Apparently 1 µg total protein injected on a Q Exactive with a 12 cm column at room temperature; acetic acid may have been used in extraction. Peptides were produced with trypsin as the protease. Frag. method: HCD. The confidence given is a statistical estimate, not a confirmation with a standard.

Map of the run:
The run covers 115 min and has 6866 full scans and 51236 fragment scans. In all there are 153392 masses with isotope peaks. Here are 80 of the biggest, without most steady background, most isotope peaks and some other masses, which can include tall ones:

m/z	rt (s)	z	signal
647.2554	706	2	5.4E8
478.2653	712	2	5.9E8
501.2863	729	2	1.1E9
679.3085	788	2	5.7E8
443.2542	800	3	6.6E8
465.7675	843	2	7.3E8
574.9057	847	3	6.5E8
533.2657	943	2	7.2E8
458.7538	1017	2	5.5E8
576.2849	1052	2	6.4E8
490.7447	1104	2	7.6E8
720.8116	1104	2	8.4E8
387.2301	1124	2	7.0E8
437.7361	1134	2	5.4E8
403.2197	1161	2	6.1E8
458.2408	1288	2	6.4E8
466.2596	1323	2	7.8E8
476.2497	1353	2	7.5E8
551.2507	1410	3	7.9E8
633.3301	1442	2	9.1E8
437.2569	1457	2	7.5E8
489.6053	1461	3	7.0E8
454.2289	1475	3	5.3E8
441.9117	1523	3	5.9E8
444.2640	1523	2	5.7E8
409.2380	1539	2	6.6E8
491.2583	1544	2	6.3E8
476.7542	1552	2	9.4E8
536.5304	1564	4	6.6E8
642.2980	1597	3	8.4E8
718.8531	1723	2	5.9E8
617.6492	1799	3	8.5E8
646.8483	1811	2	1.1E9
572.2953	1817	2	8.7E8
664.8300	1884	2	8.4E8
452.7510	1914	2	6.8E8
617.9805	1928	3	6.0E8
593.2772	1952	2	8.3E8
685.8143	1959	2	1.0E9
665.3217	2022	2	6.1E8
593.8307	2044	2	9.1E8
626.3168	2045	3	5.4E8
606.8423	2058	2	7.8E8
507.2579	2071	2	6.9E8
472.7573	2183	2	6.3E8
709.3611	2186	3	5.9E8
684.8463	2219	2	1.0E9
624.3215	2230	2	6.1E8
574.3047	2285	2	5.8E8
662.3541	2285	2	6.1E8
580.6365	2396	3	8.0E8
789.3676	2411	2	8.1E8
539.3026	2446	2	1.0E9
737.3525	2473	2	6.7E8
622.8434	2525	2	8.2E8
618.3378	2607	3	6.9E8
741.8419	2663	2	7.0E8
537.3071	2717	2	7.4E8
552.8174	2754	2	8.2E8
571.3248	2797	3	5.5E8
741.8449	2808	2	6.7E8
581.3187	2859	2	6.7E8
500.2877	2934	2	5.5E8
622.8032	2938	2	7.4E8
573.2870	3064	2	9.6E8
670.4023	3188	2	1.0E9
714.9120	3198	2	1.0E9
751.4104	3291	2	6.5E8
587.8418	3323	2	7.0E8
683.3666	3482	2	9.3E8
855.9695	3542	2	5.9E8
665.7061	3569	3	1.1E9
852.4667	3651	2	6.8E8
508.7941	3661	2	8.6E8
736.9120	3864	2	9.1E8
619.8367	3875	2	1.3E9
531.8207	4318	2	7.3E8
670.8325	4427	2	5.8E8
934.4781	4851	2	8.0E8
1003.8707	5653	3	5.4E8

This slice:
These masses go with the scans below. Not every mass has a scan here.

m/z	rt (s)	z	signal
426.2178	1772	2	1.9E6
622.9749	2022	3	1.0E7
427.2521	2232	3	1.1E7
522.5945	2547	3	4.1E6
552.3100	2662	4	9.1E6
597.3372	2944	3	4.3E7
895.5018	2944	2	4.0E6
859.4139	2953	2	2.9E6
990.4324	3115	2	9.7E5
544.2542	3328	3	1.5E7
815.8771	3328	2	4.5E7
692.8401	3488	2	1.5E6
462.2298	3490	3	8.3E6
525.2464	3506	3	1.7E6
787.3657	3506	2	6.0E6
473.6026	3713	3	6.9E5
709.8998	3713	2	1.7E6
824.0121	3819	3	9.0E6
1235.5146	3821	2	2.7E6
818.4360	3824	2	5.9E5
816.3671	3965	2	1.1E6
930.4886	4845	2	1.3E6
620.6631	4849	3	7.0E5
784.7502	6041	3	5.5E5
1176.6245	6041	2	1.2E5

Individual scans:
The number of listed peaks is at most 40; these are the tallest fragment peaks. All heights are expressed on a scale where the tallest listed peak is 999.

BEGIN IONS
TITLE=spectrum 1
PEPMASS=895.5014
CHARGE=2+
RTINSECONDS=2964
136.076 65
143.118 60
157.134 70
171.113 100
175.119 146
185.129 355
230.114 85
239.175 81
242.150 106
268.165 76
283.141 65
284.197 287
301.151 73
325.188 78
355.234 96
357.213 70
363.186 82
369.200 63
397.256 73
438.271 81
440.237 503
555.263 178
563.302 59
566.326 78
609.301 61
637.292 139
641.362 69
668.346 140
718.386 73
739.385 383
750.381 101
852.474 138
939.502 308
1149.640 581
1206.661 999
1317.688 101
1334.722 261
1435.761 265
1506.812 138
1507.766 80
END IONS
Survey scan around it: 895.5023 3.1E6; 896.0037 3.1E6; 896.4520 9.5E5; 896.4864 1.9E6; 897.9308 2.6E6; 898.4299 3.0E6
Plausible peptides:
* IAVATQGPISIAIDAGHR (99%)
Fragment assignments:
143.118	internal AV-CO
157.134	a2+
171.113	internal AV
175.119	y1+
185.129	b2+
230.114	internal TQ
242.150	internal AVA
268.165	internal GPI
283.141	internal QGP
284.197	b3+
301.151	internal ATQ
355.234	b4+
369.200	y3+
438.271	b5-H2O+
440.237	y4+
555.263	y5+
566.326	b6-H2O+
641.362	b7+
668.346	y6+
718.386	y14++
739.385	y7+
852.474	y8+
939.502	y9+
1149.640	y11+
1206.661	y12+
1317.688	y13-NH3+
1334.722	y13+
1435.761	y14+
1506.812	y15+

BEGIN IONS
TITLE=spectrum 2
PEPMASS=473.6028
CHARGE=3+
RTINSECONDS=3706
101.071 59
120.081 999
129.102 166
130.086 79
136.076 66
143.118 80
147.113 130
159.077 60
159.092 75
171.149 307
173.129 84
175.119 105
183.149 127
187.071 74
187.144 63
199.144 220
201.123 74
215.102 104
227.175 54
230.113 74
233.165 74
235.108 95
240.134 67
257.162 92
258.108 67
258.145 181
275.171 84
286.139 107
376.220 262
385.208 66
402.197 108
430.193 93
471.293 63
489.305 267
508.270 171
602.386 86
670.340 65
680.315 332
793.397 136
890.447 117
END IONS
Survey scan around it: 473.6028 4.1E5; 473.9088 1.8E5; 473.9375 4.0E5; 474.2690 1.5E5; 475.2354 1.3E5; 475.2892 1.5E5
Plausible peptides:
* VVVDAADFLLTQK (99%)
Fragment assignments:
101.071	imm(Q)
120.081	imm(F)
129.102	y1-H2O+
130.086	y1-NH3+
147.113	y1+
159.077	internal DA-CO
171.149	a2+
187.071	internal DA
199.144	b2+
215.102	internal VD
227.175	internal LL
230.113	internal TQ
257.162	y2-H2O+
258.108	internal DAA
258.145	y2-NH3+
275.171	y2+
286.139	internal VDA
376.220	y3+
385.208	internal VVDA
471.293	y4-H2O+
489.305	y4+
602.386	y5+
670.340	b7+

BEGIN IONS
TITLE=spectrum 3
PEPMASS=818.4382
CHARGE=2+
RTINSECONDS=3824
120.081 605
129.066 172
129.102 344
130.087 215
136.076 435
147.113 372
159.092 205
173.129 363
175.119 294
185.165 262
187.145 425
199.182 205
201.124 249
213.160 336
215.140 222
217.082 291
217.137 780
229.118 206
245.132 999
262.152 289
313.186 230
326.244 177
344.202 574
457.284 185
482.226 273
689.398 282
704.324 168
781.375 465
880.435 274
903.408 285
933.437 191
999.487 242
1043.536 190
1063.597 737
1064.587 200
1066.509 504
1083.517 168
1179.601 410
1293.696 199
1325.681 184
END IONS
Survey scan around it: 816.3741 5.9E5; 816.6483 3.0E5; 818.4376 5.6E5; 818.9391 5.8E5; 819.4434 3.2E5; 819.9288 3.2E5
Plausible peptides:
* MIVLLGEVGGVEEYK (99%)
Fragment assignments:
129.102	y1-H2O+
130.087	y1-NH3+
136.076	imm(Y)
147.113	y1+
217.137	a2+
245.132	b2+
313.186	internal VGGV
326.244	internal IVL
344.202	b3+
457.284	b4+
781.375	y7+
880.435	y8+
1066.509	y10+
1179.601	y11+

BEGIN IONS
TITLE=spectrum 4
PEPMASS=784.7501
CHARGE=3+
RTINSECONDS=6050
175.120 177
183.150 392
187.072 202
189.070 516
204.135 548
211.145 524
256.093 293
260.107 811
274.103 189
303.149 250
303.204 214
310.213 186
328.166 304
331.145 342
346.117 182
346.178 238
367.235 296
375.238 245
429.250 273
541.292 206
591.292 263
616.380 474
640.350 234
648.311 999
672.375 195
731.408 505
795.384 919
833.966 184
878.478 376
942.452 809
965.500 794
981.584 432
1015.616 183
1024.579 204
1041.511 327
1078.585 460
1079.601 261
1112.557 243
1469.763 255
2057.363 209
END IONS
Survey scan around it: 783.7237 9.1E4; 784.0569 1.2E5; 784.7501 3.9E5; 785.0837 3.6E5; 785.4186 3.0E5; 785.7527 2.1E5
Plausible peptides:
* GMAAPLVGVSPLFAVFFGGC(cam)AVGK (99%)
Fragment assignments:
183.150	internal PL-CO
189.070	b2+
204.135	y2+
211.145	internal PL
260.107	b3+
303.149	a4+
303.204	y3+
310.213	internal PLV
331.145	b4+
346.117	internal GGC(cam)A
367.235	internal PLVG
429.250	internal PLFA
591.292	y6+
640.350	b7+
648.311	y7+
795.384	y8+
942.452	y9+
1112.557	y11+
1469.763	y14+

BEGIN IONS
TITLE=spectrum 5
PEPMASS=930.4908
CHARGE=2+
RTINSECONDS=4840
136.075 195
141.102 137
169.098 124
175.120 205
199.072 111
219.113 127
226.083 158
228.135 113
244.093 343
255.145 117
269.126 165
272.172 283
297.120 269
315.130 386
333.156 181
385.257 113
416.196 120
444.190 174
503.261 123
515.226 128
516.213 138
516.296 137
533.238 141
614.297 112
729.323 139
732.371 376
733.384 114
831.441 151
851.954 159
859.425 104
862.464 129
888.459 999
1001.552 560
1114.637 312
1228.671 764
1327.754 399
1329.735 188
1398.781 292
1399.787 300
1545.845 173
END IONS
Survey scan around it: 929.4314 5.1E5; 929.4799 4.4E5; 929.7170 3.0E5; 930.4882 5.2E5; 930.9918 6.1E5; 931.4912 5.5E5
Plausible peptides:
* ENAFAVNLIGVSEMLPR (99%)
Fragment assignments:
175.120	y1+
219.113	internal AF
226.083	b2-H2O+
228.135	internal NL
244.093	b2+
255.145	y2-NH3+
272.172	y2+
297.120	b3-H2O+
315.130	b3+
333.156	internal NAF
385.257	y3+
444.190	b4-H2O+
515.226	b5-H2O+
516.213	b5-NH3+
516.296	y4+
533.238	b5+
614.297	b6-H2O+
729.323	b7-NH3+
732.371	y6+
831.441	y7+
859.425	b8+
888.459	y8+
1001.552	y9+
1114.637	y10+
1228.671	y11+
1327.754	y12+
1398.781	y13+
1399.787	y13+ 13C
1545.845	y14+

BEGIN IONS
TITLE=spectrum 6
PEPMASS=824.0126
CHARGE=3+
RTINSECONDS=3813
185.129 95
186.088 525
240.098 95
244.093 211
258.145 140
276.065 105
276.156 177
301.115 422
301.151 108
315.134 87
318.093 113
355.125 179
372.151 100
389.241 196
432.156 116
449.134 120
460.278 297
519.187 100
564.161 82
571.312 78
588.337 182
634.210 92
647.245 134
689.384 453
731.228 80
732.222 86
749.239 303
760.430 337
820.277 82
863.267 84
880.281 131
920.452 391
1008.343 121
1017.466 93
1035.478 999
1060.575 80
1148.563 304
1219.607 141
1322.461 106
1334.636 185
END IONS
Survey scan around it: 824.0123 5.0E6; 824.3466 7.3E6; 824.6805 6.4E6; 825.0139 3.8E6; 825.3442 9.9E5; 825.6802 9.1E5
Plausible peptides:
* NADMSDDMQQDAIDC(cam)ATQALEK (99%)
Fragment assignments:
185.129	internal AI
186.088	b2+
244.093	internal QD
258.145	y2-H2O+
276.065	internal DC(cam)
276.156	y2+
301.115	b3+
301.151	internal ATQ
318.093	internal SDD
372.151	internal QQD
389.241	y3+
432.156	b4+
449.134	internal DMSD
460.278	y4+
519.187	b5+
571.312	y5-NH3+
588.337	y5+
634.210	b6+
689.384	y6+
731.228	b7-H2O+
732.222	b7-NH3+
749.239	b7+
760.430	y7+
880.281	b8+
920.452	y8+
1008.343	b9+
1017.466	y9-H2O+
1035.478	y9+
1148.563	y10+
1219.607	y11+
1322.461	b12+
1334.636	y12+

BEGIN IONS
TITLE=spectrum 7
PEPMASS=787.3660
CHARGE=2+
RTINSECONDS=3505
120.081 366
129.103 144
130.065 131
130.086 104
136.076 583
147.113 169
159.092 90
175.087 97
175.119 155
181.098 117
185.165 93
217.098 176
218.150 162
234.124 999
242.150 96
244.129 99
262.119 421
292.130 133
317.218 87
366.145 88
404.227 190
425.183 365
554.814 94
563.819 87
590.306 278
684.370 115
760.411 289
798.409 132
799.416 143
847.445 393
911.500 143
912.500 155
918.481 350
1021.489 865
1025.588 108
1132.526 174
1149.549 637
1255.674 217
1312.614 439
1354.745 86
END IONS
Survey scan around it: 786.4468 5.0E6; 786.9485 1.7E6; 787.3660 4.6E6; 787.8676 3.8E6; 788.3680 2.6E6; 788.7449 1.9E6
Plausible peptides:
* NFYQCASGLWTQR (99%)
Fragment assignments:
120.081	imm(F)
136.076	imm(Y)
159.092	imm(W)
175.119	y1+
234.124	a2+
262.119	b2+
292.130	internal YQ
404.227	y3+
425.183	b3+
590.306	y4+
760.411	y6+
847.445	y7+
918.481	y8+
1021.489	y9+
1132.526	y10-NH3+
1149.549	y10+
1312.614	y11+

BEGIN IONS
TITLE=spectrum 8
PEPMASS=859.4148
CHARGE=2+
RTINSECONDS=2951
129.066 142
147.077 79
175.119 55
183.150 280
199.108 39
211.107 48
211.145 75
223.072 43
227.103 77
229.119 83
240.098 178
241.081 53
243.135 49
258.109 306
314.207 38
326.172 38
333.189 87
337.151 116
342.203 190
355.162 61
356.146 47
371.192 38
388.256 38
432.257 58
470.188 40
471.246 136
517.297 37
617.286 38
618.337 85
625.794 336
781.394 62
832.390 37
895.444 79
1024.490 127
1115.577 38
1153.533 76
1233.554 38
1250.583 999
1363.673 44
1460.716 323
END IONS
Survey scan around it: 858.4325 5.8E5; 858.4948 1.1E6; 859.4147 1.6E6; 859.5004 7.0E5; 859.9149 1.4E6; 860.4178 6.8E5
Plausible peptides:
* EQPLPEENYWVSAR (99%)
Fragment assignments:
175.119	y1+
183.150	internal PL-CO
199.108	internal PE-CO
211.145	internal PL
227.103	internal PE
240.098	b2-H2O+
241.081	b2-NH3+
258.109	b2+
333.189	y3+
337.151	b3-H2O+
355.162	b3+
356.146	internal PEE
432.257	y4+
470.188	internal PEEN
617.286	y10-NH3++
618.337	y5+
625.794	y10++
781.394	y6+
895.444	y7+
1024.490	y8+
1153.533	y9+
1233.554	y10-NH3+
1250.583	y10+
1363.673	y11+
1460.716	y12+

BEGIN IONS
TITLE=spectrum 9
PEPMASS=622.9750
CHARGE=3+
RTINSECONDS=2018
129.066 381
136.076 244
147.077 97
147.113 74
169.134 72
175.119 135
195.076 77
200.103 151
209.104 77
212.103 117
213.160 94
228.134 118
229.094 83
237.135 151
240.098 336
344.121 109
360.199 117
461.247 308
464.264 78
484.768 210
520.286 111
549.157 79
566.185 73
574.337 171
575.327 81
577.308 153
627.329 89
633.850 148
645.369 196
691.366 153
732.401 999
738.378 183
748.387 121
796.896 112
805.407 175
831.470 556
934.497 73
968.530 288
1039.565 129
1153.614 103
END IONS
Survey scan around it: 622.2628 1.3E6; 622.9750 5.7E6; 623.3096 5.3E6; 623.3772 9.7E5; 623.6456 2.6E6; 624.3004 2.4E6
Plausible peptides:
* EQNNDLNAHVSALTGQR (99%)
Fragment assignments:
175.119	y1+
209.104	internal AH
228.134	internal LN
229.094	internal NN
240.098	b2-H2O+
344.121	internal NND
360.199	y3+
461.247	y4+
484.768	y9++
520.286	y10++
574.337	y5+
577.308	y11++
633.850	y12++
645.369	y6+
691.366	y13++
732.401	y7+
748.387	y14++
796.896	y15-NH3++
805.407	y15++
831.470	y8+
968.530	y9+
1039.565	y10+
1153.614	y11+
Probable co-eluting peptide: VHNLYYSGPVYNNTVK, charge 3, m/z 623.32; its peaks: y1+ 147.113, b2+ 237.135, b4+ 464.264, b5+ 627.329, y6+ 738.378, y8+ 934.497

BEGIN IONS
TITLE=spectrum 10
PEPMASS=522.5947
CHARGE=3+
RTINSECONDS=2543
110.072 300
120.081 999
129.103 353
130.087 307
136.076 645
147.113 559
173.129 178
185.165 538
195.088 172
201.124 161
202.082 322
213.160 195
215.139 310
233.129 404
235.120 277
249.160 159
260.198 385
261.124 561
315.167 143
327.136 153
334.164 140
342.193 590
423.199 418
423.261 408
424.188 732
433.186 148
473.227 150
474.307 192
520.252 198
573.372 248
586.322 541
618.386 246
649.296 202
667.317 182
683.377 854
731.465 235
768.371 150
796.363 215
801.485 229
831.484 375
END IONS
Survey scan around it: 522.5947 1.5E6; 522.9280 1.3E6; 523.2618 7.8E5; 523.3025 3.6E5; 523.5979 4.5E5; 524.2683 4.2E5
Plausible peptides:
* FPHGIDESPYYLK (99%)
Fragment assignments:
110.072	imm(H)
120.081	imm(F)
129.103	y1-H2O+
130.087	y1-NH3+
136.076	imm(Y)
147.113	y1+
195.088	internal HG
233.129	internal PY-CO
235.120	internal PH
260.198	y2+
261.124	internal PY
327.136	internal YY
334.164	b6++
342.193	y5++
423.199	internal HGID
423.261	y3+
424.188	internal PYY
520.252	internal PHGID
586.322	y4+
649.296	internal PHGIDE
667.317	b6+
683.377	y5+
768.371	a7+
796.363	b7+

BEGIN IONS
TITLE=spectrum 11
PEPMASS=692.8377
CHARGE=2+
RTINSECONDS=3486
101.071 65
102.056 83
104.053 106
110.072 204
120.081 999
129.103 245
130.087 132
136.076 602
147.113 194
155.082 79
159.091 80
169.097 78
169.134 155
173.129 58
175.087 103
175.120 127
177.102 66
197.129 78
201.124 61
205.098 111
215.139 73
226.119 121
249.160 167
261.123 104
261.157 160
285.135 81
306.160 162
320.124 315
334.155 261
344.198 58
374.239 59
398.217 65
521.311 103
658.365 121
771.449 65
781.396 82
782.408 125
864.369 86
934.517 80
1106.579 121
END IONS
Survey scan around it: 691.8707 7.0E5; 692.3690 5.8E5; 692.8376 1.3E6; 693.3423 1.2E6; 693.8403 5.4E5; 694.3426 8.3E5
Plausible peptides:
* FGDMYLHFLNK (90%)
Fragment assignments:
104.053	imm(M)
110.072	imm(H)
120.081	imm(F)
129.103	y1-H2O+
130.087	y1-NH3+
136.076	imm(Y)
147.113	y1+
177.102	a2+
205.098	b2+
261.157	y2+
285.135	internal HF
320.124	b3+
374.239	y3+
398.217	internal LHF
521.311	y4+
658.365	y5+
771.449	y6+
864.369	b7+
934.517	y7+

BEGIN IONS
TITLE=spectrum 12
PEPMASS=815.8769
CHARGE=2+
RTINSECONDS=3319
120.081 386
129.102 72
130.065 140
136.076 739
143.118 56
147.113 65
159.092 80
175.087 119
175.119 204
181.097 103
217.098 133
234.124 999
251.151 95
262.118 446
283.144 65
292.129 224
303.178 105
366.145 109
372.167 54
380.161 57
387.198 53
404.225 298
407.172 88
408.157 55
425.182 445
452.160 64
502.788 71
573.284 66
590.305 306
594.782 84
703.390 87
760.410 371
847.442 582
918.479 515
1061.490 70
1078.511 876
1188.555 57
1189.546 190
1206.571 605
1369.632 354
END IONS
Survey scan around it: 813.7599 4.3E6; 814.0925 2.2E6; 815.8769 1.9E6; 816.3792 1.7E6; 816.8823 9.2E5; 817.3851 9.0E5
Relative to scan 7, the neutral mass is about 57.02 Da heavier. Recurring here: scan 7's b2+, b3+, y1+, y3+, y4+, y6+, y7+ and y8+. Shifted by that mass: scan 7's y9+ to 1078.511, y10+ to 1206.571, y11+ to 1369.632.
Plausible peptides:
* NFYQC(cam)ASGLWTQR (99%)
Fragment assignments:
120.081	imm(F)
136.076	imm(Y)
159.092	imm(W)
175.119	y1+
234.124	a2+
262.118	b2+
292.129	internal YQ
303.178	y2+
387.198	y3-NH3+
404.225	y3+
407.172	b3-H2O+
408.157	b3-NH3+
425.182	b3+
452.160	internal YQC(cam)
590.305	y4+
594.782	y10-H2O++
703.390	y5+
760.410	y6+
847.442	y7+
918.479	y8+
1061.490	y9-NH3+
1078.511	y9+
1188.555	y10-H2O+
1189.546	y10-NH3+
1206.571	y10+
1369.632	y11+

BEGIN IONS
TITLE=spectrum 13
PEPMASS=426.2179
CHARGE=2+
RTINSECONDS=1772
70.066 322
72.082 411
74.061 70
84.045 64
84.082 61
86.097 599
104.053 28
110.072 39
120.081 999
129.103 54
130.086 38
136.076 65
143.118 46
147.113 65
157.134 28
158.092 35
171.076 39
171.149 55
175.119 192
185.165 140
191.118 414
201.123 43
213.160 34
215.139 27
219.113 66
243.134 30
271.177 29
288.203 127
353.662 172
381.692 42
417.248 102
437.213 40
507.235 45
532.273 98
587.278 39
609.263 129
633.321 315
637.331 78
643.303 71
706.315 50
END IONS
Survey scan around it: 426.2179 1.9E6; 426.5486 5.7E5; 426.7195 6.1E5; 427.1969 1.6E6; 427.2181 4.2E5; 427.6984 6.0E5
Plausible peptides:
* AFTDELR (99%)
Fragment assignments:
74.061	imm(T)
84.045	imm(E-H2O)
86.097	imm(L/I)
120.081	imm(F)
158.092	y1-NH3+
175.119	y1+
191.118	a2+
215.139	internal EL-CO
219.113	b2+
243.134	internal EL
271.177	y2-NH3+
288.203	y2+
381.692	y6-H2O++
417.248	y3+
532.273	y4+
633.321	y5+

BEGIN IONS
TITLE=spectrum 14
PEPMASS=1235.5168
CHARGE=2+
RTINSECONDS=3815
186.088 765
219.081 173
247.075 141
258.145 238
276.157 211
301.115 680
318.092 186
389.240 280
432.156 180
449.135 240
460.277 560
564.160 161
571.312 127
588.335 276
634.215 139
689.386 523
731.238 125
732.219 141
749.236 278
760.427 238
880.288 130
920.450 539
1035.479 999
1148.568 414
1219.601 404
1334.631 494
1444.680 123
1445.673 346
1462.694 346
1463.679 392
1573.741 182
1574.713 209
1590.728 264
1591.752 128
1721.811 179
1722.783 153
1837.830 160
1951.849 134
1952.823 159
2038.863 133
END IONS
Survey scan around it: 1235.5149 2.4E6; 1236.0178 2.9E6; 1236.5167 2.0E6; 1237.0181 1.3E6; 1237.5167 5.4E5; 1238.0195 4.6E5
Same neutral mass as scan 6, in a different charge state and at about the same time. The peaks in common include that scan's y5+, y6+, y7+, y8+, y9+, y10+, y11+ and y12+.
Plausible peptides:
* NADMSDDMQQDAIDC(cam)ATQALEK (99%)
Fragment assignments:
186.088	b2+
219.081	internal MS
247.075	internal DM
258.145	y2-H2O+
276.157	y2+
301.115	b3+
318.092	internal SDD
389.240	y3+
432.156	b4+
449.135	internal DMSD
460.277	y4+
571.312	y5-NH3+
588.335	y5+
634.215	b6+
689.386	y6+
731.238	b7-H2O+
732.219	b7-NH3+
749.236	b7+
760.427	y7+
880.288	b8+
920.450	y8+
1035.479	y9+
1148.568	y10+
1219.601	y11+
1334.631	y12+
1444.680	y13-H2O+
1445.673	y13-NH3+
1462.694	y13+
1573.741	y14-NH3+
1590.728	y14+
1721.811	y15+
1951.849	y17+
2038.863	y18+

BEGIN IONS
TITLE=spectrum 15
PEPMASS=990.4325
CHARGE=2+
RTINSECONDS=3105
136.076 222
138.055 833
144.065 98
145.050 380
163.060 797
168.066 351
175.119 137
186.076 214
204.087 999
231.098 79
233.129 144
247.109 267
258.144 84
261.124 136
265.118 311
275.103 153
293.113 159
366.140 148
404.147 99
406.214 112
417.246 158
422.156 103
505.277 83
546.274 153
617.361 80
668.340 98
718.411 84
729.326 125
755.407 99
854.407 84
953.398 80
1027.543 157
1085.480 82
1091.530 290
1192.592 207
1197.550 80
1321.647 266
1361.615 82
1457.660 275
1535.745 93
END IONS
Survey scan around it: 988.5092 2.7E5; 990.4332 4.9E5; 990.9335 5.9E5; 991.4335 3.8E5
Plausible peptides:
* EYETPYLDDDAYVMQK (99%)
Fragment assignments:
136.076	imm(Y)
258.144	y2-NH3+
265.118	a2+
275.103	b2-H2O+
293.113	b2+
404.147	b3-H2O+
406.214	y3+
422.156	b3+
505.277	y4+
668.340	y5+
729.326	y12++
854.407	y7+
1197.550	y10+
1457.660	y12+

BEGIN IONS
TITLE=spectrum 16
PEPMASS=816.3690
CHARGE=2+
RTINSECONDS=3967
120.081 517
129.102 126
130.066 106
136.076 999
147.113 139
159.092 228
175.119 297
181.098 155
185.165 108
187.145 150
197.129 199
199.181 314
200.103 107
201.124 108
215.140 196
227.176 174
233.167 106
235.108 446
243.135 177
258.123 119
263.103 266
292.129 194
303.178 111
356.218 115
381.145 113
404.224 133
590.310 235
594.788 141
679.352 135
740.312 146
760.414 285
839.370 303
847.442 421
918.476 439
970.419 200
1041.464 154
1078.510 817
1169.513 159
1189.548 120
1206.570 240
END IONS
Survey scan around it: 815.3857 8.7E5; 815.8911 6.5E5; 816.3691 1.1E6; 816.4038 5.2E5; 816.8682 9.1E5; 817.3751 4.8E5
Against scan 12, this peptide measures about 0.98 Da heavier. Shared peaks include scan 12's y2+, y3+, y4+, y6+, y7+, y8+, y9+ and y10+. Shifted by that mass: that scan's b2+ to 263.103.
Plausible peptides:
* N(deam)FYQC(cam)ASGLWTQR (98%)
Fragment assignments:
120.081	imm(F)
136.076	imm(Y)
159.092	imm(W)
175.119	y1+
235.108	a2+
263.103	b2+
292.129	internal YQ
303.178	y2+
404.224	y3+
590.310	y4+
594.788	y10-H2O++
760.414	y6+
847.442	y7+
918.476	y8+
1078.510	y9+
1189.548	y10-NH3+
1206.570	y10+

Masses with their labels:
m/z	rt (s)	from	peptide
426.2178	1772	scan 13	AFTDELR
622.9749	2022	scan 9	EQNNDLNAHVSALTGQR
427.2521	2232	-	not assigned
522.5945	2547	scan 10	FPHGIDESPYYLK
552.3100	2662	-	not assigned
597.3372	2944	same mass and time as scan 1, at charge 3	IAVATQGPISIAIDAGHR
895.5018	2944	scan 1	IAVATQGPISIAIDAGHR
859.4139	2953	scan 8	EQPLPEENYWVSAR
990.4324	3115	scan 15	EYETPYLDDDAYVMQK
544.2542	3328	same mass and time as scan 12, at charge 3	NFYQC(cam)ASGLWTQR
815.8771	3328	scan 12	NFYQC(cam)ASGLWTQR
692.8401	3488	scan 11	FGDMYLHFLNK
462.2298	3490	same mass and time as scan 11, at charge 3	FGDMYLHFLNK
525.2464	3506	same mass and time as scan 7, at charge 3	NFYQCASGLWTQR
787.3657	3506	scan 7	NFYQCASGLWTQR
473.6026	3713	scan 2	VVVDAADFLLTQK
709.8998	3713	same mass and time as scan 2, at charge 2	VVVDAADFLLTQK
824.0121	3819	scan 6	NADMSDDMQQDAIDC(cam)ATQALEK
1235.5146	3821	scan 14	NADMSDDMQQDAIDC(cam)ATQALEK
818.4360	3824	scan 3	MIVLLGEVGGVEEYK
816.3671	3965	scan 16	N(deam)FYQC(cam)ASGLWTQR
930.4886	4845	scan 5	ENAFAVNLIGVSEMLPR
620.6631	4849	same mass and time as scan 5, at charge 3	ENAFAVNLIGVSEMLPR
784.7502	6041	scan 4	GMAAPLVGVSPLFAVFFGGC(cam)AVGK
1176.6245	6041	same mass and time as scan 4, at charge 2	GMAAPLVGVSPLFAVFFGGC(cam)AVGK